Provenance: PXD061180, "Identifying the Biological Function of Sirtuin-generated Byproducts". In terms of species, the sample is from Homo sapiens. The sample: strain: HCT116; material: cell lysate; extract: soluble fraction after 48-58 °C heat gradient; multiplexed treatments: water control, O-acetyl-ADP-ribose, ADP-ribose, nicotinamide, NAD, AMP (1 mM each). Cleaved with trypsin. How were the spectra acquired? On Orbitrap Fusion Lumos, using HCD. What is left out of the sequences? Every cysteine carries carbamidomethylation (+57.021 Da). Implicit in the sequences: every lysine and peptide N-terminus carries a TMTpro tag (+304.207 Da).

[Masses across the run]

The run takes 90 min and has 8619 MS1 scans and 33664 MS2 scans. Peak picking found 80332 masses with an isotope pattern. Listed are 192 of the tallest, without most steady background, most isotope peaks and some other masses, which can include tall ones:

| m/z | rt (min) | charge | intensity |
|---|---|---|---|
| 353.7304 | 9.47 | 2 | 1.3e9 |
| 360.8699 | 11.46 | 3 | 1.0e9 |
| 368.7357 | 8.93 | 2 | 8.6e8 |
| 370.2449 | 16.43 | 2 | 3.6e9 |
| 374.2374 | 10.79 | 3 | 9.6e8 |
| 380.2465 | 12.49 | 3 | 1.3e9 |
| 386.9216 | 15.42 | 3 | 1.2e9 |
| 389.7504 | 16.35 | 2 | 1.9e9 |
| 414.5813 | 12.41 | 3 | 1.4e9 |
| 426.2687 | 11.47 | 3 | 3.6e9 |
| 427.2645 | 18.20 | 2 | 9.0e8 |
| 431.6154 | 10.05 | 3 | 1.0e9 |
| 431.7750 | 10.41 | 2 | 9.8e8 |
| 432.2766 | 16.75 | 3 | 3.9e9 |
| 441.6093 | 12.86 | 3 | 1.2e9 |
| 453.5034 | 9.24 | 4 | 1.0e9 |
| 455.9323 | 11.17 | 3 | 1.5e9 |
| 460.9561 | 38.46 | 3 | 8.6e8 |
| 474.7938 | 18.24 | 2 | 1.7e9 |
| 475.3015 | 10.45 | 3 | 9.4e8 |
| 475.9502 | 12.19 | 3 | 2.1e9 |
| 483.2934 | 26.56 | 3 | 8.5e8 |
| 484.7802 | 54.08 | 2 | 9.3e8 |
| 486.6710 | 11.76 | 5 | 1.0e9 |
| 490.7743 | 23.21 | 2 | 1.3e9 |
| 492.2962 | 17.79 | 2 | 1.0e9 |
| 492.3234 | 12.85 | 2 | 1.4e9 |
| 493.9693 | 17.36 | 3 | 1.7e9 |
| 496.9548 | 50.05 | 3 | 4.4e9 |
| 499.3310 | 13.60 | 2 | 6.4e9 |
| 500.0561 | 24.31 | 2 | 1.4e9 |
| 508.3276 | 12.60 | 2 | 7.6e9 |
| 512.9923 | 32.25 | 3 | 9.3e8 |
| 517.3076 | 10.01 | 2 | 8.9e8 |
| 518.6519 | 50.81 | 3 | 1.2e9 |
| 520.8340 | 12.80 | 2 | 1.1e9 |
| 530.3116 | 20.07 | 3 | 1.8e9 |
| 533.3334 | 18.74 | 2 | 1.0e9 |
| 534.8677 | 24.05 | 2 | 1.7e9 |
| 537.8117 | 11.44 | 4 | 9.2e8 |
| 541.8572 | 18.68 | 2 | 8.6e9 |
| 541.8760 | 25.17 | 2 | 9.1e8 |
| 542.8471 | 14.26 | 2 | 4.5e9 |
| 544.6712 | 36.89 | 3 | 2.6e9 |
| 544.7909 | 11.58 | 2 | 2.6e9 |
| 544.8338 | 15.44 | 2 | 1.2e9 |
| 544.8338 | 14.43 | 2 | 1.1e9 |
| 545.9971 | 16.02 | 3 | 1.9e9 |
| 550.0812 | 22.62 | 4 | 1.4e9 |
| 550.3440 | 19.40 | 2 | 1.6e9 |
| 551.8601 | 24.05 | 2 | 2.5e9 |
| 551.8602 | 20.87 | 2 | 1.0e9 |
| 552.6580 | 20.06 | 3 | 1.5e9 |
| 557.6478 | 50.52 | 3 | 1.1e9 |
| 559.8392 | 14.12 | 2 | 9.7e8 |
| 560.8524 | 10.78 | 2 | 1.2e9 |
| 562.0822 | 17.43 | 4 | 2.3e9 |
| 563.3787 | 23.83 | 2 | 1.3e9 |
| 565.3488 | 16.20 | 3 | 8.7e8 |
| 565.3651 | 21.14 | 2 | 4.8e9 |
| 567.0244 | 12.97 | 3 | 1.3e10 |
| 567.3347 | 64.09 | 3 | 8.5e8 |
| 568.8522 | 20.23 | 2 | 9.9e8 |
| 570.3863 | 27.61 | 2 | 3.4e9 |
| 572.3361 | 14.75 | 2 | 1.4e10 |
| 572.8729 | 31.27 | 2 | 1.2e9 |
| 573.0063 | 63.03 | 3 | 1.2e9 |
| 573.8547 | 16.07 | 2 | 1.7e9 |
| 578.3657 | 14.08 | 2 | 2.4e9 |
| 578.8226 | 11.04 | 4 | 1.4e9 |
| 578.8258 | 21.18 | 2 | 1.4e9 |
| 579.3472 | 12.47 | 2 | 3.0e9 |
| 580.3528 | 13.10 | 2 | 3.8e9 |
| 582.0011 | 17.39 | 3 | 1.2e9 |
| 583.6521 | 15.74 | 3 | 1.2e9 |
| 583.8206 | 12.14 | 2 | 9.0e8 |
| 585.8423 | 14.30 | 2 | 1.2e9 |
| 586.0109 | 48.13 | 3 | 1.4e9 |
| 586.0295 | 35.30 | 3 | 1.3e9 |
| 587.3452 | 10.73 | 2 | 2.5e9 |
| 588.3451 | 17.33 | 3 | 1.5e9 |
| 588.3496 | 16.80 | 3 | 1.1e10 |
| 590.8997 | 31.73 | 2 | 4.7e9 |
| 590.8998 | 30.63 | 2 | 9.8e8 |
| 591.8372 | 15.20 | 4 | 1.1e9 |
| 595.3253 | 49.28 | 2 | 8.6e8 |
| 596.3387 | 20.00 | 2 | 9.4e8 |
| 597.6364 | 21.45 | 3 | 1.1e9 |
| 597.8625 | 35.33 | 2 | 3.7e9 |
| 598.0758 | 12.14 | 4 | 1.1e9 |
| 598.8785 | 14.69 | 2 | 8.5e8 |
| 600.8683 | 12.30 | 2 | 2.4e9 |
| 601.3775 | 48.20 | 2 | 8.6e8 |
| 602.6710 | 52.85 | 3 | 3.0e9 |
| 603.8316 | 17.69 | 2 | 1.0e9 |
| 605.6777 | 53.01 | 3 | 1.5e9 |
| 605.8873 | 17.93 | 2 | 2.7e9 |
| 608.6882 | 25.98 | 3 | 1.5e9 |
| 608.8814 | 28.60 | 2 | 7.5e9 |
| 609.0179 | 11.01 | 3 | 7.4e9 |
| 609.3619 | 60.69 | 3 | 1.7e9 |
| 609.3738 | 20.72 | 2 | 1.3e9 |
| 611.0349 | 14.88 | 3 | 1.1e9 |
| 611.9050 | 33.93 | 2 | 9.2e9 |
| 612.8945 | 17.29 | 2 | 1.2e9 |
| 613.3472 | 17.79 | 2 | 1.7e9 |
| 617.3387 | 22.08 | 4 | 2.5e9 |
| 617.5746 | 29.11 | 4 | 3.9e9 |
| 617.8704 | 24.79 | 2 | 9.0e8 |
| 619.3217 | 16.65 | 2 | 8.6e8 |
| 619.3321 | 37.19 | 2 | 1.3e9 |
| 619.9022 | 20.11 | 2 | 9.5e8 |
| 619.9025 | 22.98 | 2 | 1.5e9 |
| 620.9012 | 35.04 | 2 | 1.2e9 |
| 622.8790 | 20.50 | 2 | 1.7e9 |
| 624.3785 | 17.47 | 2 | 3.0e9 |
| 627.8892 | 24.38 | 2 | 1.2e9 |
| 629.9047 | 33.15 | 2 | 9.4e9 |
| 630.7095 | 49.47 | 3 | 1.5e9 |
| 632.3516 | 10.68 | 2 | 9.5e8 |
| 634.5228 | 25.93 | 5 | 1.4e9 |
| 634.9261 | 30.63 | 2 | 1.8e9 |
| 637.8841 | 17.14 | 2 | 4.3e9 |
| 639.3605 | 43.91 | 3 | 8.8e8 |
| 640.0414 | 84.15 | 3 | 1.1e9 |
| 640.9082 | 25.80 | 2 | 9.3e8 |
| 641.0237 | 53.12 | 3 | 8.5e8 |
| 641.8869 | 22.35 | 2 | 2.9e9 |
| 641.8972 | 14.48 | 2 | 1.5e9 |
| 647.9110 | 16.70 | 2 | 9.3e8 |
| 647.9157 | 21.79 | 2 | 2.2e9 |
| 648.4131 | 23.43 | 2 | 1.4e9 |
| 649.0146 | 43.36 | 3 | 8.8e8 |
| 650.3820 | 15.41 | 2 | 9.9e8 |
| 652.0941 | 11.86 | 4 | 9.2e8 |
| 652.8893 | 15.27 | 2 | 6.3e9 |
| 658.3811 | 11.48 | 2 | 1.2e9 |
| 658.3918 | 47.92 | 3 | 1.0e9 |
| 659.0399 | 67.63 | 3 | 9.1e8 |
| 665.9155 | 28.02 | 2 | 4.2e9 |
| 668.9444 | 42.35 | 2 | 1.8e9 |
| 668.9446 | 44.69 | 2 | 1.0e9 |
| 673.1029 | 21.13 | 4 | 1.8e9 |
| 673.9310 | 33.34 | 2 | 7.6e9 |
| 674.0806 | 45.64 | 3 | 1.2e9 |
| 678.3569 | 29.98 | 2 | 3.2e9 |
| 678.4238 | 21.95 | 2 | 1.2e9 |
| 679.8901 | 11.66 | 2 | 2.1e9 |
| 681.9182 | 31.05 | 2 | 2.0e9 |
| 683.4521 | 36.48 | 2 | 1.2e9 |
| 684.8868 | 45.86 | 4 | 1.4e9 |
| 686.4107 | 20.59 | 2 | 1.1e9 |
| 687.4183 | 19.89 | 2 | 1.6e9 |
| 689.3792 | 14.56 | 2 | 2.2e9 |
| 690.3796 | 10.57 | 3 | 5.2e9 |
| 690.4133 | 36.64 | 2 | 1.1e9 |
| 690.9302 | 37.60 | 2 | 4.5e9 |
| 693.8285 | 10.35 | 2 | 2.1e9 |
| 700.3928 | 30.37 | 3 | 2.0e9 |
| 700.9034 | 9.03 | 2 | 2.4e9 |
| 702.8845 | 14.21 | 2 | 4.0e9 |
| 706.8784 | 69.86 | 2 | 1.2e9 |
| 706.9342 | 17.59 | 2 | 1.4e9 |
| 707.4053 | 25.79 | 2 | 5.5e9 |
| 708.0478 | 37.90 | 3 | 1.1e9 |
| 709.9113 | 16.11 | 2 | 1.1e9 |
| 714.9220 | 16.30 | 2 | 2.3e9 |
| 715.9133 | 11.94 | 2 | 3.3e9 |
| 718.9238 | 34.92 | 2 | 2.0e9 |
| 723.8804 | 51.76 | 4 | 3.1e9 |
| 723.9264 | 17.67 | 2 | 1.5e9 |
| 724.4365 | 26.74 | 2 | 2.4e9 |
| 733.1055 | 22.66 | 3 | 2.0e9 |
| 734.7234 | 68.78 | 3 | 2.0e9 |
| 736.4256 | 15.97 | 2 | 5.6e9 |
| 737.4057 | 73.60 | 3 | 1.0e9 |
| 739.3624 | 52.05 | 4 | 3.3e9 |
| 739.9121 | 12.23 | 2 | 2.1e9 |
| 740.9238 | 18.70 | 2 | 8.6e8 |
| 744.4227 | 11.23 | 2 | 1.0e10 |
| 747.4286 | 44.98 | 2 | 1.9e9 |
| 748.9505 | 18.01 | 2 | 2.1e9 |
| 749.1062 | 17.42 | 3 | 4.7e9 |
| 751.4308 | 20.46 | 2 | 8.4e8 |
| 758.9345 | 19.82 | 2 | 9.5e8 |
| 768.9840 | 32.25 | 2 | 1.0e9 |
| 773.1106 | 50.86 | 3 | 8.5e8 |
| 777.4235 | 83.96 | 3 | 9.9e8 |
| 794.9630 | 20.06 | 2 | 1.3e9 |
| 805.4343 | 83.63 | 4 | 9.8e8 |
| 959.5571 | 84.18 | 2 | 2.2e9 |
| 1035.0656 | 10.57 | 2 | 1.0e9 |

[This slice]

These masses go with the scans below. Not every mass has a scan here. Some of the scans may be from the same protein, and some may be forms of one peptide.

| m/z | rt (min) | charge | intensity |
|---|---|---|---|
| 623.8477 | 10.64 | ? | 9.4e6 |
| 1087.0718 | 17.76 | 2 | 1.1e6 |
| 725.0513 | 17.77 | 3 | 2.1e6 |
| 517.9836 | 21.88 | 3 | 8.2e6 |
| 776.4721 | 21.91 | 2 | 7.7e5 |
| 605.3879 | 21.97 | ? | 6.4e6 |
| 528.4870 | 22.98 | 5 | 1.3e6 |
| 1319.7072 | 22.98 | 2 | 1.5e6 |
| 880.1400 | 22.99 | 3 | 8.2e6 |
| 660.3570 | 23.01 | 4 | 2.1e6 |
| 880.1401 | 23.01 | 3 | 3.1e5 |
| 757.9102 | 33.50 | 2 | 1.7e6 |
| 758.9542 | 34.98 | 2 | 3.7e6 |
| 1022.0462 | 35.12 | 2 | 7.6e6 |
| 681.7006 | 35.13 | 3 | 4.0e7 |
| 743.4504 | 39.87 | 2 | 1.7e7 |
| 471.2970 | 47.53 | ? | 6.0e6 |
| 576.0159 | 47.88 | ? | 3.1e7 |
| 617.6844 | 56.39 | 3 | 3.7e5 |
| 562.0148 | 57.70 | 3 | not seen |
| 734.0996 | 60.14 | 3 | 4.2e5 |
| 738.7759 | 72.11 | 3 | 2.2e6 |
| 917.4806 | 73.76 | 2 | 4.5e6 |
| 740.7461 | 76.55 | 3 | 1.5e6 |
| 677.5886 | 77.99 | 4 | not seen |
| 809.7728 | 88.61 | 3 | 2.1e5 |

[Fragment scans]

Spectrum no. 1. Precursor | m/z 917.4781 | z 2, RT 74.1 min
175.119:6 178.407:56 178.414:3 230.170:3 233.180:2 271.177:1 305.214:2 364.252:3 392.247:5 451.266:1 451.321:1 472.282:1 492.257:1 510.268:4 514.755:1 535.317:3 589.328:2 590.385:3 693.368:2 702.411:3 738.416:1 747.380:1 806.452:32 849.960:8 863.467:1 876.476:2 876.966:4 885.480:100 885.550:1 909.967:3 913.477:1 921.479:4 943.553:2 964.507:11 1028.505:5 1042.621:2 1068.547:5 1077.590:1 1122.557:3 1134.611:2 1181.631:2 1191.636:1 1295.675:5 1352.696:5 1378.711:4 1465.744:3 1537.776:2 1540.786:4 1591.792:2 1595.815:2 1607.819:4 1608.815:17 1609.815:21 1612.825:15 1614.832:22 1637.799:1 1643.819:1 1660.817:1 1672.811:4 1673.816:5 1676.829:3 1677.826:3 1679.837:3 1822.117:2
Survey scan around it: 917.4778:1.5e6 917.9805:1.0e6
Possible peptides:
#1 SM[Oxidation]NLFDLGGQYLR (confident)
Peaks accounted for: 175.119 -> y1; 271.177 -> y2-NH3; 305.214 -> cleaved tag; 364.252 -> a1; 392.247 -> b1; 451.266 -> y3; 589.328 -> b3-CH4SO; 693.368 -> y6; 702.411 -> b4-CH4SO; 806.452 -> y7; 885.480 -> a5; 913.477 -> b5; 921.479 -> y8; 964.507 -> b6-CH4SO; 1028.505 -> b6; 1068.547 -> y9; 1077.590 -> b7-CH4SO; 1134.611 -> b8-CH4SO; 1181.631 -> y10; 1191.636 -> b9-CH4SO; 1295.675 -> y11; 1378.711 -> y12-CH4SO

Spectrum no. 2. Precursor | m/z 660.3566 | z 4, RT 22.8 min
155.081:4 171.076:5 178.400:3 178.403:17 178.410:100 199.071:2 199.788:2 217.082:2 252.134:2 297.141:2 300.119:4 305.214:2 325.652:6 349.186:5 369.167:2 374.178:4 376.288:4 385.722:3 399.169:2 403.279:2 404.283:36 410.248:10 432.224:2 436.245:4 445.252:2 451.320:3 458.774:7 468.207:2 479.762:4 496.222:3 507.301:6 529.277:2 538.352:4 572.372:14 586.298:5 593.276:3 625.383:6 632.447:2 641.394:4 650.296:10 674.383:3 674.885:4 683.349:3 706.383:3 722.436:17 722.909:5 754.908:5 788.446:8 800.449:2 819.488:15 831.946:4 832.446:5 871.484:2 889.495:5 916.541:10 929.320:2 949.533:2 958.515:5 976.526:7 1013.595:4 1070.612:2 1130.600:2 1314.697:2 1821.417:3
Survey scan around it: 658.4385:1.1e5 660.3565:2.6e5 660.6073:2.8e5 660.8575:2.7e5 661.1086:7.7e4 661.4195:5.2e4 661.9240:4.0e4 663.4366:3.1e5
Possible peptides:
#1 VPASETSPGPPPM[Oxidation]GPPPPSSK (confident)
Peaks accounted for: 155.081 -> int. PG; 199.071 -> int. SE-H2O; 217.082 -> int. SE; 252.134 -> int. PGP; 305.214 -> cleaved tag; 349.186 -> int. PGPP; 376.288 -> a1; 399.169 -> int. PPM[Oxidation]G; 404.283 -> b1; 410.248 -> y5++; 451.320 -> y1; 458.774 -> y6++; 496.222 -> int. PPPM[Oxidation]G; 507.301 -> y7++; 538.352 -> y2; 572.372 -> b3; 593.276 -> int. PGPPPM[Oxidation]; 625.383 -> y3; 641.394 -> b4-H2O; 674.383 -> y11-CH4SO++; 674.885 -> y11-CH4SO++ isotope; 706.383 -> y11++; 722.436 -> y4; 722.909 -> y12-CH4SO++; 754.908 -> y12++; 788.446 -> b5; 819.488 -> y5; 831.946 -> y14++; 832.446 -> y14++ isotope; 871.484 -> b6-H2O; 889.495 -> b6; 916.541 -> y6; 958.515 -> b7-H2O; 976.526 -> b7; 1013.595 -> y7; 1070.612 -> y8; 1130.600 -> b9; 1314.697 -> y10

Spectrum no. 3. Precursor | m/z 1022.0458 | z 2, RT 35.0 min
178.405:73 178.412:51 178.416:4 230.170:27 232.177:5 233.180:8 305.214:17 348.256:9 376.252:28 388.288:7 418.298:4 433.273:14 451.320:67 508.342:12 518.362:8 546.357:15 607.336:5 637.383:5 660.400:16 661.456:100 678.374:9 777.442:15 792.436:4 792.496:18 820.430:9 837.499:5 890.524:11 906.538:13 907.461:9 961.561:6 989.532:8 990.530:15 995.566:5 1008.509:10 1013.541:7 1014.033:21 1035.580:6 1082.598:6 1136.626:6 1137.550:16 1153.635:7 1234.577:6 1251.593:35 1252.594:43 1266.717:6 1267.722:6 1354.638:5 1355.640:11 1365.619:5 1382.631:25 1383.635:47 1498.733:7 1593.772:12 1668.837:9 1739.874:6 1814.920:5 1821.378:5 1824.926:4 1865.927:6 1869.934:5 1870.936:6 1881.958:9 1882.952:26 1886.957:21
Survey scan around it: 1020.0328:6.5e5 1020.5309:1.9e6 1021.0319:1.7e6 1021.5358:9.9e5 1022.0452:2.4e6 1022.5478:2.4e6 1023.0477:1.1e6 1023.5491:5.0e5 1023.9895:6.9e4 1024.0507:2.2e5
Possible peptides:
#1 AGLNCSTENMPIK (confident)
Peaks accounted for: 305.214 -> cleaved tag; 348.256 -> a1; 376.252 -> b1; 433.273 -> b2; 451.320 -> y1; 518.362 -> a3; 546.357 -> b3; 660.400 -> b4; 661.456 -> y3; 792.436 -> a5; 792.496 -> y4; 820.430 -> b5; 906.538 -> y5; 907.461 -> b6; 1008.509 -> b7; 1013.541 -> parent-NH3++; 1035.580 -> y6; 1136.626 -> y7; 1137.550 -> b8; 1234.577 -> b9-NH3; 1251.593 -> b9; 1252.594 -> b9 isotope; 1354.638 -> a10; 1365.619 -> b10-NH3; 1382.631 -> b10

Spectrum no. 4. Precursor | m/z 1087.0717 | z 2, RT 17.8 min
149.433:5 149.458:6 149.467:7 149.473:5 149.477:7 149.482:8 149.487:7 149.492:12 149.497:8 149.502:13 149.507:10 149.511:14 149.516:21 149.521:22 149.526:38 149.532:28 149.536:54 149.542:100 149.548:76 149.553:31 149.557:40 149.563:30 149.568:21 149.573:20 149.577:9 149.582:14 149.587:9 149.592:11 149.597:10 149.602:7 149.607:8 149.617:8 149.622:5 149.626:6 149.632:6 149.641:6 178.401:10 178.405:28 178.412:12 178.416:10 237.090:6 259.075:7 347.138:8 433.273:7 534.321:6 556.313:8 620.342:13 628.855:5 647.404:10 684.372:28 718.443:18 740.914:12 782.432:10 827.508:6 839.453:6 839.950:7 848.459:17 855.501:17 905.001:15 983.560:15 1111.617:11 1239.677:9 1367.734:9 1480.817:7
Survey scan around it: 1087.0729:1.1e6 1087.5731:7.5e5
Possible peptides:
#1 QTIAHQQQQLTNLQM[Oxidation]A (confident)
Peaks accounted for: 237.090 -> y2; 347.138 -> y3-H2O; 433.273 -> b1; 534.321 -> b2; 620.342 -> b8++; 647.404 -> b3; 684.372 -> b9++; 718.443 -> b4; 740.914 -> b10++; 782.432 -> b11-H2O++; 827.508 -> a5; 839.453 -> b12-H2O++; 839.950 -> b12-NH3++; 848.459 -> b12++; 855.501 -> b5; 905.001 -> b13++; 983.560 -> b6; 1111.617 -> b7; 1239.677 -> b8; 1367.734 -> b9; 1480.817 -> b10

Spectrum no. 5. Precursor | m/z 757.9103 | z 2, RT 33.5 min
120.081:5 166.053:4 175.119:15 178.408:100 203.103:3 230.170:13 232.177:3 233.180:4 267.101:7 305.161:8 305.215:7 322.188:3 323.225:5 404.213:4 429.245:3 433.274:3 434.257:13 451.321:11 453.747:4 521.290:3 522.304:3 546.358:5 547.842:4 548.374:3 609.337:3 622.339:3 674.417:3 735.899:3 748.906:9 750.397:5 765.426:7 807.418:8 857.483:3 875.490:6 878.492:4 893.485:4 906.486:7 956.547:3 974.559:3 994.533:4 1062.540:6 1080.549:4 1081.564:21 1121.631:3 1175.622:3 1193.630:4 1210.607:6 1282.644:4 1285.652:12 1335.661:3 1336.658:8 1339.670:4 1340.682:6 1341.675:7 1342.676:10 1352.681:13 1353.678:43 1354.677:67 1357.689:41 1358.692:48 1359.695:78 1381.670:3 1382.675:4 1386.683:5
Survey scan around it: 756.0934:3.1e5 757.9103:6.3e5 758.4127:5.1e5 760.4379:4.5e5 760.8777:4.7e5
Possible peptides:
#1 ESTQGVSSLFR (confident)
Peaks accounted for: 120.081 -> F immonium; 175.119 -> y1; 305.161 -> y2-NH3; 305.215 -> cleaved tag; 322.188 -> y2; 434.257 -> b1; 521.290 -> b2; 522.304 -> y4; 609.337 -> y5; 622.339 -> b3; 748.906 -> parent-H2O++; 750.397 -> b4; 765.426 -> y7; 807.418 -> b5; 878.492 -> a6; 893.485 -> y8; 906.486 -> b6; 994.533 -> y9; 1062.540 -> b8-H2O; 1080.549 -> b8; 1081.564 -> y10; 1175.622 -> b9-H2O; 1193.630 -> b9

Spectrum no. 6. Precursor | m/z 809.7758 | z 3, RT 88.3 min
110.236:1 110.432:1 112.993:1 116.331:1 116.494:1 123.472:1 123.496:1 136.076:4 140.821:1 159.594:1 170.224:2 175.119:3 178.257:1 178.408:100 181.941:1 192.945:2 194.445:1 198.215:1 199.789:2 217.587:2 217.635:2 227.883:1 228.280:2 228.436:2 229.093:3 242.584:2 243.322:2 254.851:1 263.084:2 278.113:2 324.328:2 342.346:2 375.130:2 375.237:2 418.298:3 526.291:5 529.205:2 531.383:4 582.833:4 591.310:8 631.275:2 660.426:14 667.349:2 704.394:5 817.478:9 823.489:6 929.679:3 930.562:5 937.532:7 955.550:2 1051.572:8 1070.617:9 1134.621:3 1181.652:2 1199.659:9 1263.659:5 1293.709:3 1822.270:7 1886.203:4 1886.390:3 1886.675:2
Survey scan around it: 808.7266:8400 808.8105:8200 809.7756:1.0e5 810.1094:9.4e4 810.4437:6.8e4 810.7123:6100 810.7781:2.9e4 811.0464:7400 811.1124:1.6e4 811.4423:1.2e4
Possible peptides:
#1 LLEYNNIEGM[Oxidation]ILLSELSR (confident)
Peaks accounted for: 136.076 -> Y immonium; 175.119 -> y1; 375.237 -> y3; 418.298 -> b1; 531.383 -> b2; 591.310 -> y5; 660.426 -> b3; 704.394 -> y6; 817.478 -> y7; 823.489 -> b4; 930.562 -> y8; 937.532 -> b5; 1051.572 -> b6; 1070.617 -> y10-CH4SO; 1134.621 -> y10; 1199.659 -> y11-CH4SO; 1263.659 -> y11; 1293.709 -> b8

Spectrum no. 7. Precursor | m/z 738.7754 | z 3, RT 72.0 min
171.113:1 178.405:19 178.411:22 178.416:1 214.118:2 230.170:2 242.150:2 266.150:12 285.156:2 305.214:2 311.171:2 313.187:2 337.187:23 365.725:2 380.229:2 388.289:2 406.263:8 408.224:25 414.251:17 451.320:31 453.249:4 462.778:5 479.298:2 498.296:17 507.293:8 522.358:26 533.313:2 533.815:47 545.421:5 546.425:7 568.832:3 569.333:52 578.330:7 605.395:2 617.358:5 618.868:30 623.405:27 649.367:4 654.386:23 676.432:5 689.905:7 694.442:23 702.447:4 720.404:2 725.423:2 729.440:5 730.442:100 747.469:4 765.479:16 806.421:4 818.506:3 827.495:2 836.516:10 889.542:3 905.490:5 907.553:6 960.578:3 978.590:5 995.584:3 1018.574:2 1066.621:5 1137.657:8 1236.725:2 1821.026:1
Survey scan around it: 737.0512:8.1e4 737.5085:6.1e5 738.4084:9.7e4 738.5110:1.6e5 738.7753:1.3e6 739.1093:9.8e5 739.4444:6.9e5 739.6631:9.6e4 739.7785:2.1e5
Possible peptides:
#1 TPGGLPPAAAVAAAAATAK (confident)
Peaks accounted for: 171.113 -> int. GL; 214.118 -> int. AAA; 242.150 -> int. AAV; 266.150 -> int. PPA; 285.156 -> int. AAAA; 305.214 -> cleaved tag; 311.171 -> int. PAAA; 313.187 -> int. AAAV; 337.187 -> int. PPAA; 406.263 -> b1; 408.224 -> int. PPAAA; 451.320 -> y1; 507.293 -> int. PPAAAV; 522.358 -> y2; 605.395 -> y3-H2O; 617.358 -> b4; 623.405 -> y3; 676.432 -> y4-H2O; 694.442 -> y4; 702.447 -> a5; 730.442 -> b5; 747.469 -> y5-H2O; 765.479 -> y5; 818.506 -> y6-H2O; 827.495 -> b6; 836.516 -> y6; 889.542 -> y7-H2O; 907.553 -> y7; 960.578 -> y8-H2O; 978.590 -> y8; 995.584 -> b8; 1066.621 -> b9; 1137.657 -> b10; 1236.725 -> b11

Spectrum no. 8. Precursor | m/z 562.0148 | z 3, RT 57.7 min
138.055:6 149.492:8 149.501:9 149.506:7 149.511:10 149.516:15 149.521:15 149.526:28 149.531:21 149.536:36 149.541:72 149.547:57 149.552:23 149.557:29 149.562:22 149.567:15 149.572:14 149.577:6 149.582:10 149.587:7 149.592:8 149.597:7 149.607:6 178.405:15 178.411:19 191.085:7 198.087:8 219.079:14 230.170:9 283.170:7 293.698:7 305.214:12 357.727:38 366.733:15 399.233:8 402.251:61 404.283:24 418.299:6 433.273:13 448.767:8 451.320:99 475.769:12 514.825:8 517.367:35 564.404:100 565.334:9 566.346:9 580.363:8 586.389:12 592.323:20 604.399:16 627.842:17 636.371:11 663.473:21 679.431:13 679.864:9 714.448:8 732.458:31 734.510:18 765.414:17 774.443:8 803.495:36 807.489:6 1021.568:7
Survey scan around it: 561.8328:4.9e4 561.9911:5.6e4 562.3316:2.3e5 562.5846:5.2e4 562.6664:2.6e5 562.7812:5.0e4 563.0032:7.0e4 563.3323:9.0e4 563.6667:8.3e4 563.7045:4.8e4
Possible peptides:
#1 VLSQAM[Oxidation]AVIK (confident)
Peaks accounted for: 305.214 -> cleaved tag; 404.283 -> b1; 451.320 -> y1; 517.367 -> b2; 564.404 -> y2; 586.389 -> b3-H2O; 604.399 -> b3; 663.473 -> y3; 714.448 -> b4-H2O; 732.458 -> b4; 734.510 -> y4; 803.495 -> b5; 1021.568 -> b7

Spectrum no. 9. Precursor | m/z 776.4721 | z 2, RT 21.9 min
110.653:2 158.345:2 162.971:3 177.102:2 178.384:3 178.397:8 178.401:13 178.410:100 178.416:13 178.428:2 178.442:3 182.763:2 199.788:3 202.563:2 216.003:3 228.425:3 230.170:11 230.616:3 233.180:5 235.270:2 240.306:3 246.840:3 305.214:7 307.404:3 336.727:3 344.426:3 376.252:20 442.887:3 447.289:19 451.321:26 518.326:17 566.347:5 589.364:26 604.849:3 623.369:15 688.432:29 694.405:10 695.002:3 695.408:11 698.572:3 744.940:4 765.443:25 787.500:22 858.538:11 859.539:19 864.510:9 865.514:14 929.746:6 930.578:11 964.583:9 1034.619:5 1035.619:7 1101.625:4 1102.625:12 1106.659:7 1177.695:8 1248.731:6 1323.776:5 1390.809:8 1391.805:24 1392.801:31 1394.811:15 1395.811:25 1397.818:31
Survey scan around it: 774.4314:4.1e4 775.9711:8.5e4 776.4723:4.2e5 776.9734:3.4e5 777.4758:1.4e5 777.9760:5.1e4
Possible peptides:
#1 AAAAVVAAGDK (confident)
Peaks accounted for: 305.214 -> cleaved tag; 376.252 -> b1; 447.289 -> b2; 451.321 -> y1; 518.326 -> b3; 566.347 -> y2; 589.364 -> b4; 623.369 -> y3; 688.432 -> b5; 694.405 -> y4; 765.443 -> y5; 787.500 -> b6; 858.538 -> b7; 864.510 -> y6; 1034.619 -> y8; 1101.625 -> b10

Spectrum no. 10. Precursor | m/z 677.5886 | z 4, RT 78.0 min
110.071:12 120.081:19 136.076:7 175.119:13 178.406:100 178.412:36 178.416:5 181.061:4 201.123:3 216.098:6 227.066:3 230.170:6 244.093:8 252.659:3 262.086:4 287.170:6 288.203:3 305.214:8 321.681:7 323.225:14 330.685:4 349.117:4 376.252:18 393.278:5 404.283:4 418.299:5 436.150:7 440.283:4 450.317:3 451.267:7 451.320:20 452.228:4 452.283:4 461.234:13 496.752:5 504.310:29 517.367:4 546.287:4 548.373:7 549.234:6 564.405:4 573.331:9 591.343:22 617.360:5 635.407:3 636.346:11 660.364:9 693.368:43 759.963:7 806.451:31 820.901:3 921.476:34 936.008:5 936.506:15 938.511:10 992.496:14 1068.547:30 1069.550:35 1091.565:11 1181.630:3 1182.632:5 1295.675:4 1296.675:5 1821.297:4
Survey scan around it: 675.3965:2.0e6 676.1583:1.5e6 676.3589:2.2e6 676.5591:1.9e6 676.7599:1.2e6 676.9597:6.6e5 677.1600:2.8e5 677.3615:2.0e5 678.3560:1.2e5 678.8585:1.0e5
Relative to scan 1, this peptide measures about 873.38 Da heavier. Shared peaks include scan 1's y1, y3, y6, y7, y9, y10 and y11.
Possible peptides:
#1 AQSSQDAVSSM[Oxidation]NLFDLGGQYLR (confident)
Peaks accounted for: 120.081 -> F immonium; 136.076 -> Y immonium; 175.119 -> y1; 216.098 -> int. QS; 244.093 -> int. QD; 262.086 -> int. M[Oxidation]N; 288.203 -> y2; 305.214 -> cleaved tag; 349.117 -> int. SM[Oxidation]N; 376.252 -> b1; 436.150 -> int. SSM[Oxidation]N; 451.267 -> y3; 504.310 -> b2; 573.331 -> b3-H2O; 591.343 -> b3; 636.346 -> y5; 660.364 -> b4-H2O; 693.368 -> y6; 806.451 -> y7; 992.496 -> b7; 1068.547 -> y9; 1069.550 -> y9 isotope; 1091.565 -> b8; 1181.630 -> y10; 1295.675 -> y11; 1296.675 -> y11 isotope

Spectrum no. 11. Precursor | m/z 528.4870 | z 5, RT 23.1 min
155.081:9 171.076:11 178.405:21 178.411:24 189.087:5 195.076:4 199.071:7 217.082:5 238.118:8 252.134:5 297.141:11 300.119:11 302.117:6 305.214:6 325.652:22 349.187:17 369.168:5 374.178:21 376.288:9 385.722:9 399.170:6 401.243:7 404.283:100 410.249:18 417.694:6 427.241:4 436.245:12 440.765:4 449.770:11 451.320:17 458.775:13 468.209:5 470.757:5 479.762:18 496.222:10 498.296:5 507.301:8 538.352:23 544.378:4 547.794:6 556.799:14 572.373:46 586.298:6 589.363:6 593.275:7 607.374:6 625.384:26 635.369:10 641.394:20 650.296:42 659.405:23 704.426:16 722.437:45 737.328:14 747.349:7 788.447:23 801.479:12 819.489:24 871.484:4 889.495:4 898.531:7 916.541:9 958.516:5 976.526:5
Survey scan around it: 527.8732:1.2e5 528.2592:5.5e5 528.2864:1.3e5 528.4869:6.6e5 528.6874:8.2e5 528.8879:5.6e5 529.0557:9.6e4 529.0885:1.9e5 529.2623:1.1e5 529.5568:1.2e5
Same neutral mass as scan 2, in a different charge state and at about the same time. The peaks in common include scan 2's y2, y3, y4, y5, y5++, y6, y6++ and y7++.
Possible peptides:
#1 VPASETSPGPPPM[Oxidation]GPPPPSSK (confident)
Peaks accounted for: 155.081 -> int. PG; 171.076 -> int. TS-H2O; 189.087 -> int. TS; 199.071 -> int. SE-H2O; 217.082 -> int. SE; 252.134 -> int. PGP; 302.117 -> int. PM[Oxidation]G; 305.214 -> cleaved tag; 349.187 -> int. PGPP; 376.288 -> a1; 399.170 -> int. PPM[Oxidation]G; 401.243 -> y5-H2O++; 404.283 -> b1; 410.249 -> y5++; 449.770 -> y6-H2O++; 451.320 -> y1; 458.775 -> y6++; 496.222 -> int. PPPM[Oxidation]G; 498.296 -> y7-H2O++; 507.301 -> y7++; 538.352 -> y2; 544.378 -> a3; 572.373 -> b3; 593.275 -> int. PGPPPM[Oxidation]; 607.374 -> y3-H2O; 625.384 -> y3; 641.394 -> b4-H2O; 659.405 -> b4; 704.426 -> y4-H2O; 722.437 -> y4; 788.447 -> b5; 801.479 -> y5-H2O; 819.489 -> y5; 871.484 -> b6-H2O; 889.495 -> b6; 898.531 -> y6-H2O; 916.541 -> y6; 958.516 -> b7-H2O; 976.526 -> b7

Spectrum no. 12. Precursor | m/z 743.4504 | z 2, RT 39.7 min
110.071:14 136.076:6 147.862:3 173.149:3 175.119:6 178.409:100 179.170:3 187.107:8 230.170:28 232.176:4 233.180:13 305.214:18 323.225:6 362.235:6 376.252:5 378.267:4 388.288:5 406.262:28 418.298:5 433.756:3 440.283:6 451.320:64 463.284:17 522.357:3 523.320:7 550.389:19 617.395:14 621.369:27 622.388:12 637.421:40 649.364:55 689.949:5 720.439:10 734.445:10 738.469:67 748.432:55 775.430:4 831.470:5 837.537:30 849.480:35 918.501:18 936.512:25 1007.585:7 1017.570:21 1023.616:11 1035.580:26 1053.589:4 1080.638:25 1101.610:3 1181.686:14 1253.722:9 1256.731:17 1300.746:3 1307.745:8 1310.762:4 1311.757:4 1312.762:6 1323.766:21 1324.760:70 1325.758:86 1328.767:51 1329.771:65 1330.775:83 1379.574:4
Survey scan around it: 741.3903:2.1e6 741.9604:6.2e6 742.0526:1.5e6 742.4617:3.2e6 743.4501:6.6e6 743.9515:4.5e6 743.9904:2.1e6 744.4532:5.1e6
Possible peptides:
#1 TGWVTSVK (confident)
Peaks accounted for: 187.107 -> int. SV; 305.214 -> cleaved tag; 378.267 -> a1; 406.262 -> b1; 451.320 -> y1; 463.284 -> b2; 550.389 -> y2; 621.369 -> a3; 637.421 -> y3; 649.364 -> b3; 720.439 -> a4; 734.445 -> parent-H2O++; 738.469 -> y4; 748.432 -> b4; 831.470 -> b5-H2O; 837.537 -> y5; 849.480 -> b5; 918.501 -> b6-H2O; 936.512 -> b6; 1007.585 -> a7; 1017.570 -> b7-H2O; 1023.616 -> y6; 1035.580 -> b7; 1080.638 -> y7

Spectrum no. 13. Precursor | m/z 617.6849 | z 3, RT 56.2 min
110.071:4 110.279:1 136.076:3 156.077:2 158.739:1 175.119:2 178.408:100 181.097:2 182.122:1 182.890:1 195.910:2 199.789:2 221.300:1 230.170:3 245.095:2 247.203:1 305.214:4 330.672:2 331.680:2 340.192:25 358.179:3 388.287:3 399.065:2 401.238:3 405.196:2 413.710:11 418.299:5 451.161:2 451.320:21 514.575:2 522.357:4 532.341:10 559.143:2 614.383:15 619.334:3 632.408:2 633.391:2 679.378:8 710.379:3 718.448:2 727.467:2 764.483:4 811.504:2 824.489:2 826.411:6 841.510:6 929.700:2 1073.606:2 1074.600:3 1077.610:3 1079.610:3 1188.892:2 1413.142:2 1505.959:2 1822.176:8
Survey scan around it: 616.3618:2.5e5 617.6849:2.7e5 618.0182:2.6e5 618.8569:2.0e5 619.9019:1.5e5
Possible peptides:
#1 INM[Oxidation]M[Oxidation]LANLYK (confident)
Peaks accounted for: 136.076 -> Y immonium; 305.214 -> cleaved tag; 418.299 -> b1; 451.320 -> y1; 532.341 -> b2; 614.383 -> y2; 679.378 -> b3; 727.467 -> y3; 824.489 -> y4-NH3; 826.411 -> b4; 841.510 -> y4

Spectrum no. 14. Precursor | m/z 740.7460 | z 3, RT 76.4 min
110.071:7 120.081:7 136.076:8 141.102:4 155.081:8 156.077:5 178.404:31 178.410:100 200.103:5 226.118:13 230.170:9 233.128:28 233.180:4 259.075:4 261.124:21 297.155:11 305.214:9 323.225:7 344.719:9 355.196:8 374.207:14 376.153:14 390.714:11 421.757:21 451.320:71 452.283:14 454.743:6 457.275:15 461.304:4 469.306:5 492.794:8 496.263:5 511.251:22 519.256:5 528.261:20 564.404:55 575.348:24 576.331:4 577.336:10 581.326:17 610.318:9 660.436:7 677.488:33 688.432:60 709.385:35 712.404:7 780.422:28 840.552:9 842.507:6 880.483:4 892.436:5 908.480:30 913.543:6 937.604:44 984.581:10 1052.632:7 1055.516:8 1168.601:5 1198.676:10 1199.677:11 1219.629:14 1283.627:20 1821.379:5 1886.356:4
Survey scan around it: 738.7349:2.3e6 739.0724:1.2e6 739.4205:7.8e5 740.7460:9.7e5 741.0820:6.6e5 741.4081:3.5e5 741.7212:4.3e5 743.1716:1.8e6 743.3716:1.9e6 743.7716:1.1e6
Possible peptides:
#1 FEQAQM[Oxidation]LDPYLIK (confident)
Peaks accounted for: 120.081 -> F immonium; 136.076 -> Y immonium; 305.214 -> cleaved tag; 374.207 -> int. PYL; 376.153 -> int. M[Oxidation]LD; 451.320 -> y1; 452.283 -> b1; 469.306 -> y5++; 564.404 -> y2; 581.326 -> b2; 677.488 -> y3; 709.385 -> b3; 780.422 -> b4; 840.552 -> y4; 880.483 -> a5; 908.480 -> b5; 937.604 -> y5; 1052.632 -> y6; 1055.516 -> b6; 1168.601 -> b7; 1219.629 -> b8-CH4SO; 1283.627 -> b8

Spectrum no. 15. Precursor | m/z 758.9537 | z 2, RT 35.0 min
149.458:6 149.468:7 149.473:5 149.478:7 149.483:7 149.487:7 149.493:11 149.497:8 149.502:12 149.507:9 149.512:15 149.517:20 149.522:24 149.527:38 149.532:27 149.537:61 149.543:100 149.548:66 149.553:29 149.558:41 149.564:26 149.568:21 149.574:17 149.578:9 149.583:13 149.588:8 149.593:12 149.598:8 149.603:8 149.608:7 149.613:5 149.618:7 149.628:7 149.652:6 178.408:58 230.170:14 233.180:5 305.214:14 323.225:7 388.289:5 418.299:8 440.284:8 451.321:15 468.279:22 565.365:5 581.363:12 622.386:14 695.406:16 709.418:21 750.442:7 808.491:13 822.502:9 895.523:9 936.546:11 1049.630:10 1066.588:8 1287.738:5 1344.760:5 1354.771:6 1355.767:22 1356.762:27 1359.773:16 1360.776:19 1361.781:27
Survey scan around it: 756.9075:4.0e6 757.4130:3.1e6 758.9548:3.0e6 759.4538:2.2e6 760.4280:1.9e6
Possible peptides:
#1 YLNLSGNK (confident)
Peaks accounted for: 305.214 -> cleaved tag; 440.284 -> a1; 451.321 -> y1; 468.279 -> b1; 565.365 -> y2; 581.363 -> b2; 622.386 -> y3; 695.406 -> b3; 709.418 -> y4; 750.442 -> parent-NH3++; 808.491 -> b4; 822.502 -> y5; 895.523 -> b5; 936.546 -> y6; 1049.630 -> y7; 1066.588 -> b7

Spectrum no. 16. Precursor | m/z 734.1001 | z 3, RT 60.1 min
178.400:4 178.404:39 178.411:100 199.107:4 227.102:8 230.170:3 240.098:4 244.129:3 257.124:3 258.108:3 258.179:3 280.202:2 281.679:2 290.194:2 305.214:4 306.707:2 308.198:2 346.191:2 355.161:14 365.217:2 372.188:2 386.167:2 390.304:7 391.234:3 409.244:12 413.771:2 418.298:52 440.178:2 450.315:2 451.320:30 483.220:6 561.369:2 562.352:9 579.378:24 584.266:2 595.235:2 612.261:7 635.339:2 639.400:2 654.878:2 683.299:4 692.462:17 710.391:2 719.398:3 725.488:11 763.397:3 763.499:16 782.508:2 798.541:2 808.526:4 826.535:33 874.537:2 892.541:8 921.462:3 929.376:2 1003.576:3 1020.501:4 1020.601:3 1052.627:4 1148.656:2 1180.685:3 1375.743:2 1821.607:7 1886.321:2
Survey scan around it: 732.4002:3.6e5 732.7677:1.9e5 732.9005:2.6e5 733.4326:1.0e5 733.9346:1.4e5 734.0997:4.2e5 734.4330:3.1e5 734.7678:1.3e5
Possible peptides:
#1 LPPLTPEQQEALQK (confident)
Peaks accounted for: 199.107 -> int. TP; 227.102 -> int. PE; 240.098 -> int. EQ-H2O; 257.124 -> int. QQ; 258.108 -> int. EQ; 281.679 -> y2-NH3++; 290.194 -> y2++; 305.214 -> cleaved tag; 308.198 -> int. PPL; 355.161 -> int. PEQ; 386.167 -> int. EQQ; 390.304 -> a1; 409.244 -> int. PPLT; 418.298 -> b1; 451.320 -> y1; 483.220 -> int. PEQQ; 561.369 -> y2-H2O; 562.352 -> y2-NH3; 579.378 -> y2; 612.261 -> int. PEQQE; 635.339 -> int. PPLTPE; 683.299 -> int. PEQQEA; 692.462 -> y3; 725.488 -> b4; 763.499 -> y4; 798.541 -> a5; 808.526 -> b5-H2O; 826.535 -> b5; 874.537 -> y5-H2O; 892.541 -> y5; 1003.576 -> y6-NH3; 1020.601 -> y6; 1052.627 -> b7; 1148.656 -> y7; 1180.685 -> b8

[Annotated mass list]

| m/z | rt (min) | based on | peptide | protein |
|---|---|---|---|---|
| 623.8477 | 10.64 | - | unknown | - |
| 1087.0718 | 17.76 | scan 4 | QTIAHQQQQLTNLQM[Oxidation]A | PUF60 |
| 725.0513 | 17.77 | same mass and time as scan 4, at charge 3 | QTIAHQQQQLTNLQM[Oxidation]A | PUF60 |
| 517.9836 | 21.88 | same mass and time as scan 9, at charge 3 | AAAAVVAAGDK | PUF60 |
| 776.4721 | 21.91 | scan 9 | AAAAVVAAGDK | PUF60 |
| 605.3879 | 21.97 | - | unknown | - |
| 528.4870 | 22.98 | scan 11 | VPASETSPGPPPM[Oxidation]GPPPPSSK | SRA1 |
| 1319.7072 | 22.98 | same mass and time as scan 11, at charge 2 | VPASETSPGPPPM[Oxidation]GPPPPSSK | SRA1 |
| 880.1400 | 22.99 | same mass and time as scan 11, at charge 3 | VPASETSPGPPPM[Oxidation]GPPPPSSK | SRA1 |
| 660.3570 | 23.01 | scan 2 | VPASETSPGPPPM[Oxidation]GPPPPSSK | SRA1 |
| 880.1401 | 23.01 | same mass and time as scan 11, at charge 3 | VPASETSPGPPPM[Oxidation]GPPPPSSK | SRA1 |
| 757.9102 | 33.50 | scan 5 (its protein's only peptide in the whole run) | ESTQGVSSLFR | SNX29 (rests on one peptide) |
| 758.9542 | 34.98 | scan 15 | YLNLSGNK | ANP32E |
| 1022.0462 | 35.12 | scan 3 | AGLNCSTENMPIK | EIF2S1 |
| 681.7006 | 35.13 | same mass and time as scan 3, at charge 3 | AGLNCSTENMPIK | EIF2S1 |
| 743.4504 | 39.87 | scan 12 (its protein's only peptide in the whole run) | TGWVTSVK | WDR12 (rests on one peptide) |
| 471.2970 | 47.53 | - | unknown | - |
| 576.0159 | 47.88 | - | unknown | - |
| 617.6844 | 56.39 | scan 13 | INM[Oxidation]M[Oxidation]LANLYK | ANAPC7 |
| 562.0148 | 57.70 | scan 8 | VLSQAM[Oxidation]AVIK | EIF2S1 |
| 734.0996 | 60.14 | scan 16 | LPPLTPEQQEALQK | PUF60 |
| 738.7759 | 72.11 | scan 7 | TPGGLPPAAAVAAAAATAK | PUF60 |
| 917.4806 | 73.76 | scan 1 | SM[Oxidation]NLFDLGGQYLR | PUF60 |
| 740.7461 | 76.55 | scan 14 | FEQAQM[Oxidation]LDPYLIK | ANAPC7 |
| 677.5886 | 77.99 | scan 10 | AQSSQDAVSSM[Oxidation]NLFDLGGQYLR | PUF60 |
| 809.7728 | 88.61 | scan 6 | LLEYNNIEGM[Oxidation]ILLSELSR | EIF2S1 |

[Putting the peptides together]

- Scans 1, 4, 7, 9, 10 and 16: 6 peptides of Poly(U)-binding-splicing factor PUF60 (PUF60, Q9UHX1). These scans cover residues 22-32, 56-69, 86-101, 277-298 and 314-332 of its 559 residues.
- Scans 3, 6 and 8: 3 peptides of Eukaryotic translation initiation factor 2 subunit 1 (EIF2S1, P05198). These scans cover residues 36-53, 214-226 and 250-259 of its 315 residues.
- Scans 13 and 14: 2 peptides of Anaphase-promoting complex subunit 7 (ANAPC7, Q9UJX3). These scans cover residues 137-146 and 260-272 of its 565 residues.